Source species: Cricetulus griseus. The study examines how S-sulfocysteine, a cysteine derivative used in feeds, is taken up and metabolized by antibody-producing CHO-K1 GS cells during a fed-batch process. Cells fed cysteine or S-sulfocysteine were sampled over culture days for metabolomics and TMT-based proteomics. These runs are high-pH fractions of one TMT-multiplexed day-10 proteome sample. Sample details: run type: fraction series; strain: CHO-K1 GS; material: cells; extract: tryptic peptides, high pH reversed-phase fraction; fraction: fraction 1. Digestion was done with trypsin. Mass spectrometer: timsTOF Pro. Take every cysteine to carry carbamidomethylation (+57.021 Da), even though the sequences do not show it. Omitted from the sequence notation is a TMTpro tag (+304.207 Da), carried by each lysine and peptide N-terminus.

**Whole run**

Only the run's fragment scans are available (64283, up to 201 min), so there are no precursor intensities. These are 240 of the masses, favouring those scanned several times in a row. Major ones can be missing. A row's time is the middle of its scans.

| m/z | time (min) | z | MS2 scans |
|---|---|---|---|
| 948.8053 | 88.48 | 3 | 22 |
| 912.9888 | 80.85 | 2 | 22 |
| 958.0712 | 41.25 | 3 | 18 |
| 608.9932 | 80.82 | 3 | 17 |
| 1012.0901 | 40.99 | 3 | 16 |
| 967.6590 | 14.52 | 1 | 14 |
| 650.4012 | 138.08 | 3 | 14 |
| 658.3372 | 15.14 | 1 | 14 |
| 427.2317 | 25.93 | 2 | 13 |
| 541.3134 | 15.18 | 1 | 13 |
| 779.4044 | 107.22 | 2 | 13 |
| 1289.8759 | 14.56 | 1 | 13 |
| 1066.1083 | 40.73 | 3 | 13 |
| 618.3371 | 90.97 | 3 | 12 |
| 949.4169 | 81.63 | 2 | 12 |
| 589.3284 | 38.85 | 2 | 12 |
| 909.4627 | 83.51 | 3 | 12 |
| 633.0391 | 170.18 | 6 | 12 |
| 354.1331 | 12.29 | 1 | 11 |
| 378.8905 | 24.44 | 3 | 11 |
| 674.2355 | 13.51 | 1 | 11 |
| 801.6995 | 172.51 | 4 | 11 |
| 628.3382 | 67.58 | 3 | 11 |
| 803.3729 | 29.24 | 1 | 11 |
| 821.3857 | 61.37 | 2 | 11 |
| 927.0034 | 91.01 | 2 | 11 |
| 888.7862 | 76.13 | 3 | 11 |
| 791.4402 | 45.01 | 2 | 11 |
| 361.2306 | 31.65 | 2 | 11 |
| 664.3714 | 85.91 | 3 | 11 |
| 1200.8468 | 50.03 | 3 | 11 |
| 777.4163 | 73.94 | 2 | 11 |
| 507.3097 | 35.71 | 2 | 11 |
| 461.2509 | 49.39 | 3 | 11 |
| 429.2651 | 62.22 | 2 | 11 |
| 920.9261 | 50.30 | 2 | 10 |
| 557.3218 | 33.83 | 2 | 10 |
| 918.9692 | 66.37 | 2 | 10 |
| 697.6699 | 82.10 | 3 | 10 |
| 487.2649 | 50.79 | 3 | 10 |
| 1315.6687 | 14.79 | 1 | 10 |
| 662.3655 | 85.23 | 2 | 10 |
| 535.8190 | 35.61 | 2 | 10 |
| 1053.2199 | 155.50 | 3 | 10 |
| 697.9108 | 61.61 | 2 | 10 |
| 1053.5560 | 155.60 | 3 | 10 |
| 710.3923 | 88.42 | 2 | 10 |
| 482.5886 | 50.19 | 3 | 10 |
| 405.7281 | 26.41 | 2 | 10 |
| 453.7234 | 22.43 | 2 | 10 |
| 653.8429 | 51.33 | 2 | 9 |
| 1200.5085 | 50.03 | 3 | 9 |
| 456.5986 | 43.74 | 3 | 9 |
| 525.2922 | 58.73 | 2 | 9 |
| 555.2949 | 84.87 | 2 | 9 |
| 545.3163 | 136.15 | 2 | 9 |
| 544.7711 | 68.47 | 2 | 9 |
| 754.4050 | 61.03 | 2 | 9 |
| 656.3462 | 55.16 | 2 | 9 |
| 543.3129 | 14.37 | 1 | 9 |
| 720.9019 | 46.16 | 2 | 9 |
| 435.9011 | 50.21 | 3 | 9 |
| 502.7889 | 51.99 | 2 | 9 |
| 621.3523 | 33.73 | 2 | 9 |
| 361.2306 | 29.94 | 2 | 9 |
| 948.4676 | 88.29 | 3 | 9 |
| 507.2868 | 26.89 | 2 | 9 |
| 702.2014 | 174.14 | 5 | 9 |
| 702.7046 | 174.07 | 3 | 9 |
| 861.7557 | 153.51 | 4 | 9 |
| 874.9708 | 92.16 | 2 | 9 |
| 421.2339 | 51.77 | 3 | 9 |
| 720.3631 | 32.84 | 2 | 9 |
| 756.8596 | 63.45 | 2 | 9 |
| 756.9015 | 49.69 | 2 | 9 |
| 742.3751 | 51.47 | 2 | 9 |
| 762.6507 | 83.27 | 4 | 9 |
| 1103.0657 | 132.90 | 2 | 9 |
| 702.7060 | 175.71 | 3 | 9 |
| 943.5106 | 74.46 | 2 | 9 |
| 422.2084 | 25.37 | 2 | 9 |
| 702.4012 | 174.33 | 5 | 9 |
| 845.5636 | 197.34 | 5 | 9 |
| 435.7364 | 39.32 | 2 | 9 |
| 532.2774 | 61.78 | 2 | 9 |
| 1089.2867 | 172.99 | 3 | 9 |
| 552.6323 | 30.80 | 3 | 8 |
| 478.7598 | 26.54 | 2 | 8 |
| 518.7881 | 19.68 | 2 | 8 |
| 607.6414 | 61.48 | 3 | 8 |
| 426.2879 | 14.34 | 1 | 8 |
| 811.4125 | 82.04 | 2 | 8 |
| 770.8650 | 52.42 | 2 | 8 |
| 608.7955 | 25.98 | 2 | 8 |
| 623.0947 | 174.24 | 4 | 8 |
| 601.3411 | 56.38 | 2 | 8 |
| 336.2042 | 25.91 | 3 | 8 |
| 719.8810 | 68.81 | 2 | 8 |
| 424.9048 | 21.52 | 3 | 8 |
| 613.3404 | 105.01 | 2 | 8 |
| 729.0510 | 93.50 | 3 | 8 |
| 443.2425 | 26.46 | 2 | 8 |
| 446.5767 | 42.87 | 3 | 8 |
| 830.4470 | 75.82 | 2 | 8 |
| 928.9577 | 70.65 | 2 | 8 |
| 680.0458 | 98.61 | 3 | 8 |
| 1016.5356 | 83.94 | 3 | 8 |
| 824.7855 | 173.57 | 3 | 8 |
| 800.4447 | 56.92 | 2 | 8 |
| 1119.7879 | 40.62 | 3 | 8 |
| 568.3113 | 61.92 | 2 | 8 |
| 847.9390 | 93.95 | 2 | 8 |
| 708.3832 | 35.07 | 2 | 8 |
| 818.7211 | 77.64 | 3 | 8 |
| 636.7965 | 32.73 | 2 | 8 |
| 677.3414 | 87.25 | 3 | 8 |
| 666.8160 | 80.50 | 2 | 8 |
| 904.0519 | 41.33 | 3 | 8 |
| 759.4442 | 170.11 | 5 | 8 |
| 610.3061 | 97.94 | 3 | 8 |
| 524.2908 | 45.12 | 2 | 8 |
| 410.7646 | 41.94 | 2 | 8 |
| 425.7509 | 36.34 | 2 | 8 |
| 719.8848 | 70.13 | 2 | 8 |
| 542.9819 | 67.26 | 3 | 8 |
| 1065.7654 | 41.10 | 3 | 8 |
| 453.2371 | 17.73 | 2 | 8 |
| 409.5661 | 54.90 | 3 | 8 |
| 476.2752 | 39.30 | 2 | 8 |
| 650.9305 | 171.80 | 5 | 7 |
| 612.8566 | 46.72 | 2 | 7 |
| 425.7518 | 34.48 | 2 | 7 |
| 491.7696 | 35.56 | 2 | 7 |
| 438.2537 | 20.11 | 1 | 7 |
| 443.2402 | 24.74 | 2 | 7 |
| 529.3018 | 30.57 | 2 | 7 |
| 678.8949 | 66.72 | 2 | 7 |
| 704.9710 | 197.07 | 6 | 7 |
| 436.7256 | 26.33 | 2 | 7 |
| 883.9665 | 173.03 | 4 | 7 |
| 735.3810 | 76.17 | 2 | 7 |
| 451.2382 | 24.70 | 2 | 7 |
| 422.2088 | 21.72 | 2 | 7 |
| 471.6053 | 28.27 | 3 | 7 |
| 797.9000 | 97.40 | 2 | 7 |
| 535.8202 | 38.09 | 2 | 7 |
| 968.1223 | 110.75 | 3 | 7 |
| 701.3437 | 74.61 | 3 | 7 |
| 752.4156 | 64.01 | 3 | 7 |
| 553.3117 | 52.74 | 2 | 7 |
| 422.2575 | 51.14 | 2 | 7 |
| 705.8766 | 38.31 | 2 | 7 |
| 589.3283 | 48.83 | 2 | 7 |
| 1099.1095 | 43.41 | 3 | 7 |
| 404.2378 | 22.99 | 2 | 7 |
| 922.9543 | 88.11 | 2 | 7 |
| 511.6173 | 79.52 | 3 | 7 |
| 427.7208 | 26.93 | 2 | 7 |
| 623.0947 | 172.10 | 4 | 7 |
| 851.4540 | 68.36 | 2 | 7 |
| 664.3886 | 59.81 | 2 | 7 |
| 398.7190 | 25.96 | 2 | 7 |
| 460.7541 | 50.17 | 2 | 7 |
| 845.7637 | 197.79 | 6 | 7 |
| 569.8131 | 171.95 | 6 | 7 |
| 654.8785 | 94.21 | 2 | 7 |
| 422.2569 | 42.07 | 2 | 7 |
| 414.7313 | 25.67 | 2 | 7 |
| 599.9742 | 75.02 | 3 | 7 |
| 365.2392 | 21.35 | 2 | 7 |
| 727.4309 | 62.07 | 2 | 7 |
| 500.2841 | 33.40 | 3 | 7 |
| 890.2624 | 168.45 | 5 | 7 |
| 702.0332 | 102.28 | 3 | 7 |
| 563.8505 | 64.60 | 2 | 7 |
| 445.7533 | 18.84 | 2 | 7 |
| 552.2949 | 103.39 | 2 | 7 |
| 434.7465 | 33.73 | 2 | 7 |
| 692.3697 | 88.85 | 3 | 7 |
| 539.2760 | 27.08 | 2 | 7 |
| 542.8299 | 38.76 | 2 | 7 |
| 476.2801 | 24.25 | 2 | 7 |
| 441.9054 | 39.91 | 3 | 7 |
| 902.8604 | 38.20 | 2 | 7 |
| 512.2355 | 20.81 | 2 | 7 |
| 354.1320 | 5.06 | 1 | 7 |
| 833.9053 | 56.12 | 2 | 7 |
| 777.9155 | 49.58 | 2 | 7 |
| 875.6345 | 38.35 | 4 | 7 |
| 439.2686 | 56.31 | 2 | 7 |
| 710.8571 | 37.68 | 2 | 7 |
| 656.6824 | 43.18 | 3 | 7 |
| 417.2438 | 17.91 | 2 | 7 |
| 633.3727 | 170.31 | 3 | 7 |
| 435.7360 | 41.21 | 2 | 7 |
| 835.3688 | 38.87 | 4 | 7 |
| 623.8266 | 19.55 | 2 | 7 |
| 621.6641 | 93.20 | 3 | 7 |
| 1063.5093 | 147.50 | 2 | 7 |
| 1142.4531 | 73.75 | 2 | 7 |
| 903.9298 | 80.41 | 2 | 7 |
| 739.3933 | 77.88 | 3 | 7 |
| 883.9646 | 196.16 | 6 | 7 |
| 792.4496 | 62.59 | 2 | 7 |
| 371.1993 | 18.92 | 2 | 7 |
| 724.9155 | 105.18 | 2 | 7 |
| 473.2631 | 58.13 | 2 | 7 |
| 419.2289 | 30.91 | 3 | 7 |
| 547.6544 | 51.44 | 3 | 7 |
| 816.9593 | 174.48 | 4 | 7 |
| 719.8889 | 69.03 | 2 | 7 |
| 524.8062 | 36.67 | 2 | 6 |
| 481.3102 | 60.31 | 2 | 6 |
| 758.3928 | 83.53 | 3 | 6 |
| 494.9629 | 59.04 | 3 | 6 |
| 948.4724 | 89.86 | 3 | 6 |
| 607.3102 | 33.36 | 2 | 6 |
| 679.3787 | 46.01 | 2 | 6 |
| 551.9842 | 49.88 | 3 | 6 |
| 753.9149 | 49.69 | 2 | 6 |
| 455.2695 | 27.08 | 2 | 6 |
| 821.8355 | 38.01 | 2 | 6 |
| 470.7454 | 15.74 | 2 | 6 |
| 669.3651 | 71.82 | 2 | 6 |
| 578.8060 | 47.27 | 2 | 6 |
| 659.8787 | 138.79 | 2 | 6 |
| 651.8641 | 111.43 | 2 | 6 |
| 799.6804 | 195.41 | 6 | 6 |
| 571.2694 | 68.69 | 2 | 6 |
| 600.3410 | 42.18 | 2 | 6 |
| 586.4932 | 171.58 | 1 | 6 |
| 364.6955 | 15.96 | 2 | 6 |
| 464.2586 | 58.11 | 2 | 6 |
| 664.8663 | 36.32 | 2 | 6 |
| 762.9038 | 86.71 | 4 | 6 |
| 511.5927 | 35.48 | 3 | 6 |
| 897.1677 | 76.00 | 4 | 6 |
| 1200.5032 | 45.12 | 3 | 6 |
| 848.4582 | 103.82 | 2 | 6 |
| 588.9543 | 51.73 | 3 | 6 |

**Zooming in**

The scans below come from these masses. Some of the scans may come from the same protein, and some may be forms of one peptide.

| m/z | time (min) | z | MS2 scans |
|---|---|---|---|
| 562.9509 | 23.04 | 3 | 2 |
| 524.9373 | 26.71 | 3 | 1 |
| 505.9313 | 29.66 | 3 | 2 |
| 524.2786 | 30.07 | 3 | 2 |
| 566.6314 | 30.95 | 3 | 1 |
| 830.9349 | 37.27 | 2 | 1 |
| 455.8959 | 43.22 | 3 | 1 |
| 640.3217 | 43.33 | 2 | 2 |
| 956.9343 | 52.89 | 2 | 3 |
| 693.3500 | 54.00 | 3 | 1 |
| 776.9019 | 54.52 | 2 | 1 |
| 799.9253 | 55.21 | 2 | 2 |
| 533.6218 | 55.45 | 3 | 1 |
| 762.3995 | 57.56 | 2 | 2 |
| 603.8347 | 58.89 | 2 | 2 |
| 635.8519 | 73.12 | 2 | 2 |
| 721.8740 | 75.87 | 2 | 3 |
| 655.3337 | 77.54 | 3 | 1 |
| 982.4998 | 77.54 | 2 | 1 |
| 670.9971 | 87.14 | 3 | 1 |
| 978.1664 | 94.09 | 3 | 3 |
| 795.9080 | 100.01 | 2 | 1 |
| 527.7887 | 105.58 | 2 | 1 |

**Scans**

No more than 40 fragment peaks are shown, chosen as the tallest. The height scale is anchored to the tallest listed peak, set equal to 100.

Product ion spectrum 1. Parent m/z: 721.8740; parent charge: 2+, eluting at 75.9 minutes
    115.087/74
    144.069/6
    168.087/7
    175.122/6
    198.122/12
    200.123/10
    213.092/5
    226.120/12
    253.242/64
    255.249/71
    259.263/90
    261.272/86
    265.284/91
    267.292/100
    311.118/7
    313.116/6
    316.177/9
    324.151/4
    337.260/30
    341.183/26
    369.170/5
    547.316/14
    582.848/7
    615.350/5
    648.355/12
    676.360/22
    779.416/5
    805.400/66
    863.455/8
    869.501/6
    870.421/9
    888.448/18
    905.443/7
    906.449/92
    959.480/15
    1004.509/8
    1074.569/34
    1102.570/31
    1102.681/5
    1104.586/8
Shortlist:
* NQEETPVPQP (near certain)
Protein: Tight junction protein 2 (LOC107976993, A0A9J7GVM9)
Peak annotations: 906.449 b5; 805.400 b4; 1074.569 a7; 1102.570 b7; 341.183 y3; 676.360 b3; 547.316 b2; 226.120 y2-H2O

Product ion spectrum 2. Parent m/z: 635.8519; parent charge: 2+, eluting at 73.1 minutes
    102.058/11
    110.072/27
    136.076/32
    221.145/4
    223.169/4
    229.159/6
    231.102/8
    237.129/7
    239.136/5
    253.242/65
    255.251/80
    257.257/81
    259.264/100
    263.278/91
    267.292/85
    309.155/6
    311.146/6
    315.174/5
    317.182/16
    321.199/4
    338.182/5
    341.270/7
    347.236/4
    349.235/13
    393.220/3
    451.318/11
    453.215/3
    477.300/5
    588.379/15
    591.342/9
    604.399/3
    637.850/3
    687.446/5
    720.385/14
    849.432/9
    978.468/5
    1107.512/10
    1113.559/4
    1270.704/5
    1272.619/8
Shortlist:
* TVVVDDYR (very likely)
Protein: WD repeat-containing protein 55 (Wdr55, A0A8C2M446)
Peak annotations: 136.076 imm Y; 338.182 y2; 1270.704 precursor; 453.215 y3; 604.399 b3
Another precursor seems to contribute: TANEEEEIVHK (3+), giving 451.318 y1; 477.300 b2; 588.379 y2; 591.342 b3; 687.446 y3; 720.385 b4; 849.432 b5; 978.468 b6; 1107.512 b7

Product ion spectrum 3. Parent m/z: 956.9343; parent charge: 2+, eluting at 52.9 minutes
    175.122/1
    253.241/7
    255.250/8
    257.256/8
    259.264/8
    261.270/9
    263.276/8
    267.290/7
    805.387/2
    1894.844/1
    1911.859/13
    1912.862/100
Shortlist:
* EGDCGLGDSGSPGTSGR (toss-up)
Protein: Carboxypeptidase D (A0A8C2QK35), if the peptide is right
Peak annotations: 1912.862 precursor; 805.387 y9; 175.122 y1

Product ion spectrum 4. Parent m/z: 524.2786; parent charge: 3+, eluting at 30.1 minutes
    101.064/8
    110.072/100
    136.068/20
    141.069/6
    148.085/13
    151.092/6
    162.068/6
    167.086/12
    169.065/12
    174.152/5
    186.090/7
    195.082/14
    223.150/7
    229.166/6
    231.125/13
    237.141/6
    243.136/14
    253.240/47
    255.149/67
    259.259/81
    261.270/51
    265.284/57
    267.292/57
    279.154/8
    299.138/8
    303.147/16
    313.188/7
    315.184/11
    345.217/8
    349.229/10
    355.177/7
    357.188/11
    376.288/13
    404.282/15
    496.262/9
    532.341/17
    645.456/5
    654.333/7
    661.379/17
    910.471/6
Shortlist:
* VQEAGQGTHSPR (very likely)
Protein: Glutamyl-tRNA(Gln) amidotransferase subunit C, mitochondrial (LOC100762845, A0A9J7GUK7)
Peak annotations: 110.072 imm H; 661.379 b3; 532.341 b2; 404.282 b1; 376.288 a1; 496.262 y4; 654.333 y6

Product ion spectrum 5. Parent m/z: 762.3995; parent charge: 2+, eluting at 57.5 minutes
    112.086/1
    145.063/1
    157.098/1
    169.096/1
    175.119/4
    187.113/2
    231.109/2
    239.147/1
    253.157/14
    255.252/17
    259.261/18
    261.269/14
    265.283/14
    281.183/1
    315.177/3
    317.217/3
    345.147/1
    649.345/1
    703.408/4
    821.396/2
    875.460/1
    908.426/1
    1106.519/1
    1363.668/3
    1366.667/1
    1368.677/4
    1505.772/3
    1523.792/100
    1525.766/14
Shortlist:
* SQEGDSVSVVGR (very likely)
Protein: Carboxypeptidase D (A0A8C2QK35)
Peak annotations: 1523.792 precursor; 703.408 y7; 175.119 y1; 821.396 b5; 875.460 y9; 649.345 b3; 908.426 b6; 112.086 imm R-NH3

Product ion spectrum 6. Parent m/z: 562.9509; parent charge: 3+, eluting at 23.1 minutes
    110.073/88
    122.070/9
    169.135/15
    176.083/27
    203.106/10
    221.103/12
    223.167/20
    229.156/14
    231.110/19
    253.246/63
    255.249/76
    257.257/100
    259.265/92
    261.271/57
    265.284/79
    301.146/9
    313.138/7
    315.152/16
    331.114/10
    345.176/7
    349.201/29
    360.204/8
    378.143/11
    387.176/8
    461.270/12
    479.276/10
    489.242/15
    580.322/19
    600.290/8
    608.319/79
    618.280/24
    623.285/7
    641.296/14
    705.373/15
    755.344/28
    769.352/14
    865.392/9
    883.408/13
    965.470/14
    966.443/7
Shortlist:
* SSEPVQHEEARN (near certain)
Protein: Tight junction protein 2 (LOC107976993, A0A9J7GVM9)
Peak annotations: 110.073 imm H; 608.319 b3; 755.344 y6; 618.280 y5; 580.322 a3; 705.373 b4; 489.242 y4; 883.408 y7; 461.270 b2-H2O; 479.276 b2; 865.392 y7-H2O; 360.204 y3

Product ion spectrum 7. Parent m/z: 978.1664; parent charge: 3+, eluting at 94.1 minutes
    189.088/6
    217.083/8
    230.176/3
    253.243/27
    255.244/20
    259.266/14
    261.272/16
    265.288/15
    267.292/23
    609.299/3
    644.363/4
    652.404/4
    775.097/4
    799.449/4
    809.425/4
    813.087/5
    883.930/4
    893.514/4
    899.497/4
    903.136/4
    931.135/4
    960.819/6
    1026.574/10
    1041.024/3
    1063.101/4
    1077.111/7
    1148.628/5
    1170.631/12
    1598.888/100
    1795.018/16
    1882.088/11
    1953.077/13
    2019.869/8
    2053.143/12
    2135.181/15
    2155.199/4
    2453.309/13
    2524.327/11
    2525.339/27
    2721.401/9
Shortlist:
* VGDSTATTEKPVSAVTDANASESS (very likely)
Protein: Golgi reassembly stacking protein 2 (Gorasp2, A0A8C2M449)
Peak annotations: 1598.888 b10; 2525.339 b20 iso1; 1795.018 b12; 2135.181 b16-H2O; 1953.077 b14; 2453.309 b19; 2524.327 b20; 1026.574 b15^2; 217.083 internal-TD; 1077.111 b16^2; 189.088 internal-ST; 1041.024 y18-NH3^2

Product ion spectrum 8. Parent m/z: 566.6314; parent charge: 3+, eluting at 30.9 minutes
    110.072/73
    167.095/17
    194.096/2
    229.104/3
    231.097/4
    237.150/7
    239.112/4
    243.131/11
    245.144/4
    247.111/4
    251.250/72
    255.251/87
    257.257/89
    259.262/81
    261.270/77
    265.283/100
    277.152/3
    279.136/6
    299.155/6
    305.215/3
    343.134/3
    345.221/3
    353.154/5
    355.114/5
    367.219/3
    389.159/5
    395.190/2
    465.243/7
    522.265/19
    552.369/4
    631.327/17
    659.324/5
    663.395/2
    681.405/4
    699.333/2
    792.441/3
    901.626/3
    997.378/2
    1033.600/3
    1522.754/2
Shortlist:
* CGHETQETK (near certain)
Protein: Zinc finger protein 330 (ZNF330, O70524)
Peak annotations: 110.072 imm H; 522.265 b2; 631.327 a3; 465.243 b1; 659.324 b3; 552.369 y2; 681.405 y3; 792.441 y4-NH3; 305.215 intact tag; 663.395 y3-H2O

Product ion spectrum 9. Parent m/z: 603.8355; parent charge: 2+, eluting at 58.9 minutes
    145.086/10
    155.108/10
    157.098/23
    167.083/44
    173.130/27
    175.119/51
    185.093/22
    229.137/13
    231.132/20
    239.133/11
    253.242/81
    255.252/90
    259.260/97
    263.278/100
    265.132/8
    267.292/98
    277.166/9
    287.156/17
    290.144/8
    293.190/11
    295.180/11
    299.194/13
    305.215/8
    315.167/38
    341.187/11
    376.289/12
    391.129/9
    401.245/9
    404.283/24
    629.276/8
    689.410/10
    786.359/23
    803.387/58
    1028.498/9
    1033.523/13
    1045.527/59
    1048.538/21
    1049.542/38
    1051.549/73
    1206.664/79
Shortlist:
* VPSTVEDR (very likely)
Protein: Golgi reassembly stacking protein 2 (Gorasp2, A0A8C2M449)
Peak annotations: 1206.664 precursor; 803.387 y7; 175.119 y1; 404.283 b1; 786.359 y7-NH3; 376.289 a1; 689.410 b4; 290.144 y2; 305.215 intact tag

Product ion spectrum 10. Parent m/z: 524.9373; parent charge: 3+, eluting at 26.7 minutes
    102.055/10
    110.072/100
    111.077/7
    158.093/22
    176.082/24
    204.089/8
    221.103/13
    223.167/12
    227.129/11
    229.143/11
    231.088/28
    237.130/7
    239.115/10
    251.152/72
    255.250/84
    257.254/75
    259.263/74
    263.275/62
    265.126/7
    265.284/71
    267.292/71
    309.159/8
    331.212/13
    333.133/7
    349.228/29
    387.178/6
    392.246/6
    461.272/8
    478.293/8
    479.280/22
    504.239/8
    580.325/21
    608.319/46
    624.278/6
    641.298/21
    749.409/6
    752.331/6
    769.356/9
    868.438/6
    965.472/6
Compared with scan 6, the neutral mass is about 114.04 Da lighter. Shared peaks include scan 6's b2 and b3. Moved by the same mass: scan 6's y5 to 504.239 (y4 here), y6 to 641.298 (y5 here), y7 to 769.356 (y6 here).
Shortlist:
* SSEPVQHEEAR (near certain)
Protein: Tight junction protein 2 (LOC107976993, A0A9J7GVM9)
Peak annotations: 110.072 imm H; 608.319 b3; 479.280 b2; 158.093 y1-NH3; 580.325 a3; 641.298 y5; 102.055 imm E; 769.356 y6; 504.239 y4; 461.272 b2-H2O; 111.077 imm H iso1; 752.331 y6-NH3; 392.246 b1; 624.278 y5-NH3; 965.472 y8

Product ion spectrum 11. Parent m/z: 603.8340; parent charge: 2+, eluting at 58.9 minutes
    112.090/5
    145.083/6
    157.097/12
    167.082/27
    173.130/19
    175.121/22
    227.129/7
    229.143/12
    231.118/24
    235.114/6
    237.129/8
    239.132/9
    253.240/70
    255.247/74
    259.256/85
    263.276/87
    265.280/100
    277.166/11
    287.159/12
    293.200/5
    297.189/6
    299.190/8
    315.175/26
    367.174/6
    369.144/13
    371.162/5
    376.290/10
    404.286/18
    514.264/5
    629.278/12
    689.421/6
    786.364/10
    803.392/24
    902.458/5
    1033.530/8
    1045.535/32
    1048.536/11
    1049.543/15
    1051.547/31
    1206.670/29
Same precursor as scan 9 and at about the same time. Recurring here: scan 9's b1, b4, y1 and y7.
Shortlist:
* VPSTVEDR (very likely)
Protein: Golgi reassembly stacking protein 2 (Gorasp2, A0A8C2M449)
Peak annotations: 1206.670 precursor; 803.392 y7; 175.121 y1; 404.286 b1; 786.364 y7-NH3; 376.290 a1; 689.421 b4

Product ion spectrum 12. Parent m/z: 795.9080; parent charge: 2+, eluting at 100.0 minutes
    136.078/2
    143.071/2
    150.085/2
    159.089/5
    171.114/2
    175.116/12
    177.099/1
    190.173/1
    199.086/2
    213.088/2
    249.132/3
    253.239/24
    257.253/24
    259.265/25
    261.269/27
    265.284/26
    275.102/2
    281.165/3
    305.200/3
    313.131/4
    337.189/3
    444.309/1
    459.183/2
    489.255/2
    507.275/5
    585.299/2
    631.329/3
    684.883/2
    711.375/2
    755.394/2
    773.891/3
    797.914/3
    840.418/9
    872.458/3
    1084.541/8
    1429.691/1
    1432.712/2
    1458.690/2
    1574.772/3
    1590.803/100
Shortlist:
* SDPDLETPWAR (very likely)
Protein: WD repeat-containing protein 59 (I79_017876, G3I375)
Peak annotations: 1590.803 precursor; 175.116 y1; 1084.541 y9; 507.275 b2; 159.089 imm W; 872.458 y7; 489.255 b2-H2O

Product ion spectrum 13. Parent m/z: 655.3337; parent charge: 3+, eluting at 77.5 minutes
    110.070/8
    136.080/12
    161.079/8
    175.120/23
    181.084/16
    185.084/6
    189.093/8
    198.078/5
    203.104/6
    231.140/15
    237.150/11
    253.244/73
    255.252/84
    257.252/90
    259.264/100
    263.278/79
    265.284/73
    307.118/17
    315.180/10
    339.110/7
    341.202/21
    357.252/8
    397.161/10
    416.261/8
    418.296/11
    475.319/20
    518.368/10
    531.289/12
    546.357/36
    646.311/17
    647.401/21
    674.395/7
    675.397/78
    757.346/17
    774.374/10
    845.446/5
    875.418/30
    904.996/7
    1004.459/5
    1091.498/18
Shortlist:
* LGAEPTSETQDDLQR (near certain)
Protein: Nuclear valosin-containing protein-like (Nvl, A0A8C2LNT3)
Peak annotations: 675.397 b4; 546.357 b3; 875.418 y7; 175.120 y1; 647.401 a4; 475.319 b2; 1091.498 y9; 646.311 y5; 757.346 y6-NH3; 531.289 y4; 418.296 b1; 774.374 y6; 518.368 a3; 416.261 y3; 1004.459 y8

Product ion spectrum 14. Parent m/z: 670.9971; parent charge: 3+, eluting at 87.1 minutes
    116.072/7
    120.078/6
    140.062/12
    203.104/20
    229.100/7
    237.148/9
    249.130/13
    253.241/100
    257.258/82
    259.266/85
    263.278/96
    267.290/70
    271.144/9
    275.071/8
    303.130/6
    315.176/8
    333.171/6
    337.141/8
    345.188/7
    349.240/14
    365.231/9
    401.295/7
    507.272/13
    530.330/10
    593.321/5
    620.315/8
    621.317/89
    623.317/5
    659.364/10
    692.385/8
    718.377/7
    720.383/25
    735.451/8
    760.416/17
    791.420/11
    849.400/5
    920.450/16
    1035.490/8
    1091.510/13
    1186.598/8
Shortlist:
* SDNVAEGNCTEELLR (near certain)
Protein: Glutamyl-tRNA(Gln) amidotransferase subunit C, mitochondrial (LOC100762845, A0A9J7GUK7)
Peak annotations: 621.317 b3; 720.383 b4; 760.416 y6; 920.450 b6; 507.272 b2; 1091.510 b8; 791.420 b5; 659.364 y5; 530.330 y4; 692.385 a4; 401.295 y3; 593.321 a3

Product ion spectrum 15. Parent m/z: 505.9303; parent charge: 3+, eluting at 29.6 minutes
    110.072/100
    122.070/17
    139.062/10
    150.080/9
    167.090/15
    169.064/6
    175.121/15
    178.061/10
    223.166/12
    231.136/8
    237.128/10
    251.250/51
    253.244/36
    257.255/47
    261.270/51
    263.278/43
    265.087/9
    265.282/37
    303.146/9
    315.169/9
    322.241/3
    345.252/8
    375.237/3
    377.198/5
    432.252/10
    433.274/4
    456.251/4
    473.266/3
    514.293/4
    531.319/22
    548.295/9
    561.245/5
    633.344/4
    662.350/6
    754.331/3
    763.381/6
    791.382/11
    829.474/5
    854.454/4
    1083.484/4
Shortlist:
* QDGGEGHVGTVR (near certain)
Protein: E3 ubiquitin-protein ligase MIB1 (Mib1, A0A8C2QNK6)
Peak annotations: 110.072 imm H; 531.319 y5; 175.121 y1; 791.382 b5; 432.252 y4; 548.295 b2; 662.350 b4; 433.274 b1; 854.454 y8; 514.293 y5-NH3; 375.237 y3

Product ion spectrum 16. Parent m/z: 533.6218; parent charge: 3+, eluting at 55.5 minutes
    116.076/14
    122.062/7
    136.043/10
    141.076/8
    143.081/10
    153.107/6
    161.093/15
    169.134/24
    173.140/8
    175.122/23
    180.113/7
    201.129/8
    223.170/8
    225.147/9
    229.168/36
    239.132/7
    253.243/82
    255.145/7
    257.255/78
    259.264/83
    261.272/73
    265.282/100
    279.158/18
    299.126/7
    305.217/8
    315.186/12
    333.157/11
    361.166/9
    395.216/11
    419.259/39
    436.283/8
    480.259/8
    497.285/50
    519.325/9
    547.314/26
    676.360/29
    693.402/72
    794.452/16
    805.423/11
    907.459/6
Compared with scan 1, this peptide measures about 156.11 Da heavier. Shared peaks include scan 1's b2 and b3. Moved by the same mass: that scan's y3 to 497.285 (y4 here).
Shortlist:
* NQEETPVPQPR (near certain)
Protein: Tight junction protein 2 (LOC107976993, A0A9J7GVM9)
Peak annotations: 693.402 y6; 497.285 y4; 419.259 b1; 676.360 b3; 547.314 b2; 175.122 y1; 794.452 y7; 519.325 a2; 480.259 y4-NH3; 305.217 intact tag; 255.145 y2-NH3

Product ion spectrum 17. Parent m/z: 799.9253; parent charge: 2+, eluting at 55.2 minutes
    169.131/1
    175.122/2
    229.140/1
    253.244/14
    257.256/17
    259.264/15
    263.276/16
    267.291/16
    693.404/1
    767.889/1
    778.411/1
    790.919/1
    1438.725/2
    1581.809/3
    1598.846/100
Shortlist:
* NQEETPVPQPR (toss-up)
Protein: Tight junction protein 2 (LOC107976993, A0A9J7GVM9), if the peptide is right
Peak annotations: 1598.846 precursor; 175.122 y1; 693.404 y6; 790.919 precursor-H2O^2

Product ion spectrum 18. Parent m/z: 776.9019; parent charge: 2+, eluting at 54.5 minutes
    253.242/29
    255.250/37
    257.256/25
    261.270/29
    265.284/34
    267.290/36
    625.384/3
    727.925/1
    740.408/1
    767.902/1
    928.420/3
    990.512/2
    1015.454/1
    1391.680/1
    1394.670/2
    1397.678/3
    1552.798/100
Shortlist:
* EESYDSSK (very likely)
Protein: Tight junction protein 2 (LOC107976993, A0A9J7GVM9)
Peak annotations: 1552.798 precursor; 625.384 y3; 928.420 b5; 990.512 y6; 767.902 precursor-H2O^2; 740.408 y4; 1015.454 b6

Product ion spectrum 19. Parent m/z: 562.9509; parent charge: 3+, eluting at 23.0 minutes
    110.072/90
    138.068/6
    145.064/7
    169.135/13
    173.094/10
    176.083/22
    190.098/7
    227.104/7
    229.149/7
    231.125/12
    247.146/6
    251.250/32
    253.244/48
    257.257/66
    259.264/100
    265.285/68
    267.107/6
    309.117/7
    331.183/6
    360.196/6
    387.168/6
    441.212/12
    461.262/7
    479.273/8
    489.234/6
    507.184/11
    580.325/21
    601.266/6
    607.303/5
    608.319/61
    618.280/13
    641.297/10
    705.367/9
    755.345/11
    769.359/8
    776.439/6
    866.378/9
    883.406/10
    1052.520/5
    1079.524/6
Same precursor as scan 6 and at about the same time. The peaks in common include scan 6's b2, b3, b4, y3, y4, y5, y6 and y7.
Shortlist:
* SSEPVQHEEARN (near certain)
Protein: Tight junction protein 2 (LOC107976993, A0A9J7GVM9)
Peak annotations: 110.072 imm H; 608.319 b3; 580.325 a3; 618.280 y5; 755.345 y6; 883.406 y7; 866.378 y7-NH3; 705.367 b4; 479.273 b2; 461.262 b2-H2O; 360.196 y3; 1079.524 y9; 489.234 y4; 601.266 y5-NH3; 1052.520 b7-NH3

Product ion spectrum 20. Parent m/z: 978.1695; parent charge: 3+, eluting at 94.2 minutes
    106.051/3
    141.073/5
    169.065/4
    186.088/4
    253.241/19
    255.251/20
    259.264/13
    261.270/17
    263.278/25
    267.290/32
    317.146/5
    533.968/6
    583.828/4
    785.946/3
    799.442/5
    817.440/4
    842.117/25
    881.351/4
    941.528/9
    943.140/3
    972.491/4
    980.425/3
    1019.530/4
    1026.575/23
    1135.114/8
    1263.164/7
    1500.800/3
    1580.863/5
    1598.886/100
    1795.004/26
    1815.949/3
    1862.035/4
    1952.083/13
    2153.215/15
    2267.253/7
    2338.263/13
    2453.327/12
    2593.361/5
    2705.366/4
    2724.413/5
The same precursor as scan 7 and at about the same time. Recurring here: that scan's b10, b12, b15^2 and b19.
Shortlist:
* VGDSTATTEKPVSAVTDANASESS (very likely)
Protein: Golgi reassembly stacking protein 2 (Gorasp2, A0A8C2M449)
Peak annotations: 1598.886 b10; 1795.004 b12; 1026.575 b15^2; 2153.215 b16; 2453.327 b19; 941.528 b13^2; 1580.863 b10-H2O; 2593.361 b21-H2O; 1019.530 b8-H2O; 881.351 y9; 186.088 internal-AN; 972.491 precursor-NH3^3; 817.440 b6-H2O; 106.051 y1; 980.425 y10

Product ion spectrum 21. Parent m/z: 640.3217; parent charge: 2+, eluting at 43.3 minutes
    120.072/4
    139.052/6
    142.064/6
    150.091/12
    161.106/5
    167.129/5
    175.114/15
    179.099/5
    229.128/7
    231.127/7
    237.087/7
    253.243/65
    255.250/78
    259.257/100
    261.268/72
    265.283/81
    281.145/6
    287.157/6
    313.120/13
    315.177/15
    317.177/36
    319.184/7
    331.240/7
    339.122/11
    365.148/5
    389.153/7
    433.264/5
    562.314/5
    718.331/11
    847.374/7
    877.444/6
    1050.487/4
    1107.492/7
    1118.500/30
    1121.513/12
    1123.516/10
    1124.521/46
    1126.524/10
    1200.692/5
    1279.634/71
Shortlist:
* QEWENNR (very likely)
Protein: Carboxypeptidase D (A0A8C2QK35)
Peak annotations: 1279.634 precursor; 718.331 y5; 847.374 y6; 877.444 b4; 562.314 b2

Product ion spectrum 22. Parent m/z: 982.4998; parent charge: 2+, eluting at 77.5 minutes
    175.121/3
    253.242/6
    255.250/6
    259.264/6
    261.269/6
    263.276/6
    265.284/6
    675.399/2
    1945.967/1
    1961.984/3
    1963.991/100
Shortlist:
* LGAEPTSETQDDLQR (toss-up)
Protein: Nuclear valosin-containing protein-like (Nvl, A0A8C2LNT3), if the peptide is right
Peak annotations: 1963.991 precursor; 175.121 y1; 675.399 b4

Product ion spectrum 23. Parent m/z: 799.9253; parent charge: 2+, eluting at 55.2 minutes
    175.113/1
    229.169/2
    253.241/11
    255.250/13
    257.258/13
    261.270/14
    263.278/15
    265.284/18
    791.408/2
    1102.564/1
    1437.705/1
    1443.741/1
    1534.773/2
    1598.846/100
Shortlist:
* NQEETPVPQPR (toss-up)
Protein: Tight junction protein 2 (LOC107976993, A0A9J7GVM9), if the peptide is right
Peak annotations: 1598.846 precursor; 791.408 precursor-NH3^2; 1102.564 b7

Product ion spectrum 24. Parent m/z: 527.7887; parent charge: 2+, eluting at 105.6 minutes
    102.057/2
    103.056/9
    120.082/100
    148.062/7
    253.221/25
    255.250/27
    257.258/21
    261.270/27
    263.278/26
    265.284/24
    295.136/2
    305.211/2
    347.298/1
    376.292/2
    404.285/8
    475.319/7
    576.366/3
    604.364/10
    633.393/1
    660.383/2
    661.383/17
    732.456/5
Shortlist:
* VAEGVFE (near certain)
Protein: Glyoxalase domain-containing protein 4 (Glod4, G3HTG9)
Peak annotations: 120.082 imm F; 661.383 b4; 604.364 b3; 404.285 b1; 475.319 b2; 148.062 y1; 576.366 a3; 376.292 a1; 633.393 a4

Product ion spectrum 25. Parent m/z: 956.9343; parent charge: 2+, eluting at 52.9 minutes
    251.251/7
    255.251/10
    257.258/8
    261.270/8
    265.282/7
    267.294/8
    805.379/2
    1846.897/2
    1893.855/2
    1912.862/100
Shortlist:
* EGDCGLGDSGSPGTSGR (toss-up)
Protein: Carboxypeptidase D (A0A8C2QK35), if the peptide is right
Peak annotations: 1912.862 precursor; 805.379 y9

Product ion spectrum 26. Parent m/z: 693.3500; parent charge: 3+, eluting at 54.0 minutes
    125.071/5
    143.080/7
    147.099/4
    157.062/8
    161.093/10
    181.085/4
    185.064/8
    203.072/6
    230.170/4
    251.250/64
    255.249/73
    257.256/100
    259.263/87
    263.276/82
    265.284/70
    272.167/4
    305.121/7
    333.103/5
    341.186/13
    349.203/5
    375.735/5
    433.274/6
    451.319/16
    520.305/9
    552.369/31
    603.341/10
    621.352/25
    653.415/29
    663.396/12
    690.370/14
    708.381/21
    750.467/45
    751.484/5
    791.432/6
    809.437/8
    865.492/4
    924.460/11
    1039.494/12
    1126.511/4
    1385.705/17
Shortlist:
* GASTSTDDSSDPTTK (near certain)
Protein: Carboxypeptidase D (A0A8C2QK35)
Peak annotations: 750.467 y4; 552.369 y2; 653.415 y3; 621.352 b4; 708.381 b5; 451.319 y1; 690.370 b5-H2O; 1039.494 b8; 924.460 b7; 603.341 b4-H2O; 520.305 b3; 809.437 b6; 433.274 b2; 791.432 b6-H2O; 375.735 y4^2; 865.492 y5; 1126.511 b9

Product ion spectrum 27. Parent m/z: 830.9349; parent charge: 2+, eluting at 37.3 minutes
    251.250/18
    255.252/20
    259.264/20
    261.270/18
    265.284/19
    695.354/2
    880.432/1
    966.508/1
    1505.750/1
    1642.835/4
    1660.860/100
Shortlist:
* SSTDANNESK (toss-up)
Protein: Carboxypeptidase D (A0A8C2QK35), if the peptide is right
Peak annotations: 1660.860 precursor; 695.354 b4; 966.508 y6; 880.432 b6

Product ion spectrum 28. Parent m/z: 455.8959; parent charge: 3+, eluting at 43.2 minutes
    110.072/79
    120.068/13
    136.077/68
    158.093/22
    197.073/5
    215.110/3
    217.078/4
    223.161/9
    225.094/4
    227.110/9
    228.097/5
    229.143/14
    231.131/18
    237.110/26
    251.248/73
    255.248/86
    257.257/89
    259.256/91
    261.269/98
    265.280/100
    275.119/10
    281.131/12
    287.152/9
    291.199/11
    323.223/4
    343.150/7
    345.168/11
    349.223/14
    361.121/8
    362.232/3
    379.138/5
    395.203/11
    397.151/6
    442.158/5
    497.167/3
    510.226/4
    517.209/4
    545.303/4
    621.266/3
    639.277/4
Shortlist:
* GLDHEDYGR (near certain)
Protein: Tight junction protein 2 (LOC107976993, A0A9J7GVM9)
Peak annotations: 110.072 imm H; 136.077 imm Y; 158.093 y1-NH3; 395.203 y3; 510.226 y4; 639.277 y5; 362.232 b1; 621.266 y5-H2O; 215.110 y2-NH3

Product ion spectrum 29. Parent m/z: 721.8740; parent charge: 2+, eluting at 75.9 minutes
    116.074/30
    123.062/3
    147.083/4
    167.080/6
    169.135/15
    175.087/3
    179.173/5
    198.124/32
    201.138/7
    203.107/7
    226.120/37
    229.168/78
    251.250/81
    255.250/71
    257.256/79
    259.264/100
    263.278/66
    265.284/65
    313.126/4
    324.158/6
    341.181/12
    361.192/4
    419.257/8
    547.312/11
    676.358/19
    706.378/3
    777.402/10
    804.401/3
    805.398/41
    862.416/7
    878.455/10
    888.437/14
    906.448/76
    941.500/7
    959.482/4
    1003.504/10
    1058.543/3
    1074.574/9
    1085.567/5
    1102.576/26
The same precursor as scan 1 and at about the same time. The peaks in common include scan 1's b2, b3, b4, b5, b7 and y3.
Shortlist:
* NQEETPVPQP (near certain)
Protein: Tight junction protein 2 (LOC107976993, A0A9J7GVM9)
Peak annotations: 906.448 b5; 805.398 b4; 226.120 y2-H2O; 1102.576 b7; 676.358 b3; 888.437 b5-H2O; 341.181 y3; 547.312 b2; 878.455 a5; 1003.504 b6; 777.402 a4; 1074.574 a7; 419.257 b1; 324.158 y3-NH3

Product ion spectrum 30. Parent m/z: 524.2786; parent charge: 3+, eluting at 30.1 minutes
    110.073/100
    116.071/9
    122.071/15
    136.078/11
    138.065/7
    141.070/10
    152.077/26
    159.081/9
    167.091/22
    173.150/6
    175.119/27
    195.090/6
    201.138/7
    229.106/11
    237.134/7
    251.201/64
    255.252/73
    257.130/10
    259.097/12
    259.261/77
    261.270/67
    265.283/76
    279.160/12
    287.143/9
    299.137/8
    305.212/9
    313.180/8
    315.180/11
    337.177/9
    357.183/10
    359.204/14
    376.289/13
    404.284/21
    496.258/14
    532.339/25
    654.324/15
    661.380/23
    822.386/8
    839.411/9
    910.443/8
Same precursor as scan 4 and at about the same time. Recurring here: scan 4's b1, b2, b3, y4 and y6.
Shortlist:
* VQEAGQGTHSPR (near certain)
Protein: Glutamyl-tRNA(Gln) amidotransferase subunit C, mitochondrial (LOC100762845, A0A9J7GUK7)
Peak annotations: 110.073 imm H; 175.119 y1; 532.339 b2; 661.380 b3; 404.284 b1; 654.324 y6; 496.258 y4; 359.204 y3; 376.289 a1; 839.411 y8; 305.212 intact tag; 822.386 y8-NH3; 910.443 y9

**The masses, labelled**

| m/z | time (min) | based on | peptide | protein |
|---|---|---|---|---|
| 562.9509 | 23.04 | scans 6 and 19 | SSEPVQHEEARN | Tight junction protein 2 (A0A9J7GVM9) |
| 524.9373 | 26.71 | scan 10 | SSEPVQHEEAR | Tight junction protein 2 (A0A9J7GVM9) |
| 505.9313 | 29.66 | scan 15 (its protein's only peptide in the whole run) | QDGGEGHVGTVR | Mib1 (rests on one peptide) |
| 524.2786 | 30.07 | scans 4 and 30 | VQEAGQGTHSPR | Glutamyl-tRNA(Gln) amidotransferase subunit C, mitochondrial (A0A9J7GUK7) |
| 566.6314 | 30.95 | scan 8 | CGHETQETK | ZNF330 |
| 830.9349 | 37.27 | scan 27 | SSTDANNESK (uncertain) | Carboxypeptidase D (A0A8C2QK35), if the peptide is right |
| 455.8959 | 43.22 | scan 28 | GLDHEDYGR | Tight junction protein 2 (A0A9J7GVM9) |
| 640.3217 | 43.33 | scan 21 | QEWENNR | Carboxypeptidase D (A0A8C2QK35) |
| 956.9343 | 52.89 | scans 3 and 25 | EGDCGLGDSGSPGTSGR (uncertain) | Carboxypeptidase D (A0A8C2QK35), if the peptide is right |
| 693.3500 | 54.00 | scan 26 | GASTSTDDSSDPTTK | Carboxypeptidase D (A0A8C2QK35) |
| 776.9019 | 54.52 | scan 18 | EESYDSSK | Tight junction protein 2 (A0A9J7GVM9) |
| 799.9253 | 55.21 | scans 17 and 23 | NQEETPVPQPR (uncertain) | Tight junction protein 2 (A0A9J7GVM9), if the peptide is right |
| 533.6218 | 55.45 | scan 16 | NQEETPVPQPR | Tight junction protein 2 (A0A9J7GVM9) |
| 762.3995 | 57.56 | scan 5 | SQEGDSVSVVGR | Carboxypeptidase D (A0A8C2QK35) |
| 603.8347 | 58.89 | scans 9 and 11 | VPSTVEDR | Gorasp2 |
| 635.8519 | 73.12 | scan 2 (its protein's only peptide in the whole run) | TVVVDDYR | Wdr55 (rests on one peptide) |
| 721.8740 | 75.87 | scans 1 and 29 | NQEETPVPQP | Tight junction protein 2 (A0A9J7GVM9) |
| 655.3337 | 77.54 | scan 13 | LGAEPTSETQDDLQR | Nvl |
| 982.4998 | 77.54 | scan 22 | LGAEPTSETQDDLQR (uncertain) | Nvl, if the peptide is right |
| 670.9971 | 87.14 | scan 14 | SDNVAEGNCTEELLR | Glutamyl-tRNA(Gln) amidotransferase subunit C, mitochondrial (A0A9J7GUK7) |
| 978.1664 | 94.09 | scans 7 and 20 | VGDSTATTEKPVSAVTDANASESS | Gorasp2 |
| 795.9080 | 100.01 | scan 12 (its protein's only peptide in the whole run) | SDPDLETPWAR | WD repeat-containing protein 59 (G3I375) (rests on one peptide) |
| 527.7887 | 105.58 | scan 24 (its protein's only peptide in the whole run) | VAEGVFE | Glod4 (rests on one peptide) |

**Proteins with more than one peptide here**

- Scans 1, 6, 10, 16, 18, 19, 28 and 29: 6 peptides of Tight junction protein 2 (LOC107976993, A0A9J7GVM9). These scans cover residues 200-208, 480-490, 953-964 and 968-975 of its 1147 residues. Scans 17 and 23 may belong here too.
- Scans 4, 14 and 30: 2 peptides of Glutamyl-tRNA(Gln) amidotransferase subunit C, mitochondrial (LOC100762845, A0A9J7GUK7). These scans cover residues 75-86 and 154-168 of its 217 residues.
- Scans 5, 21 and 26: 3 peptides of Carboxypeptidase D (A0A8C2QK35). These scans cover residues 363-369, 613-624 and 886-900 of its 1378 residues. Scans 3, 25 and 27 may belong here too.
- Scans 7, 9, 11 and 20: 2 peptides of Golgi reassembly stacking protein 2 (Gorasp2, A0A8C2M449). These scans cover residues 423-454 of its 454 residues.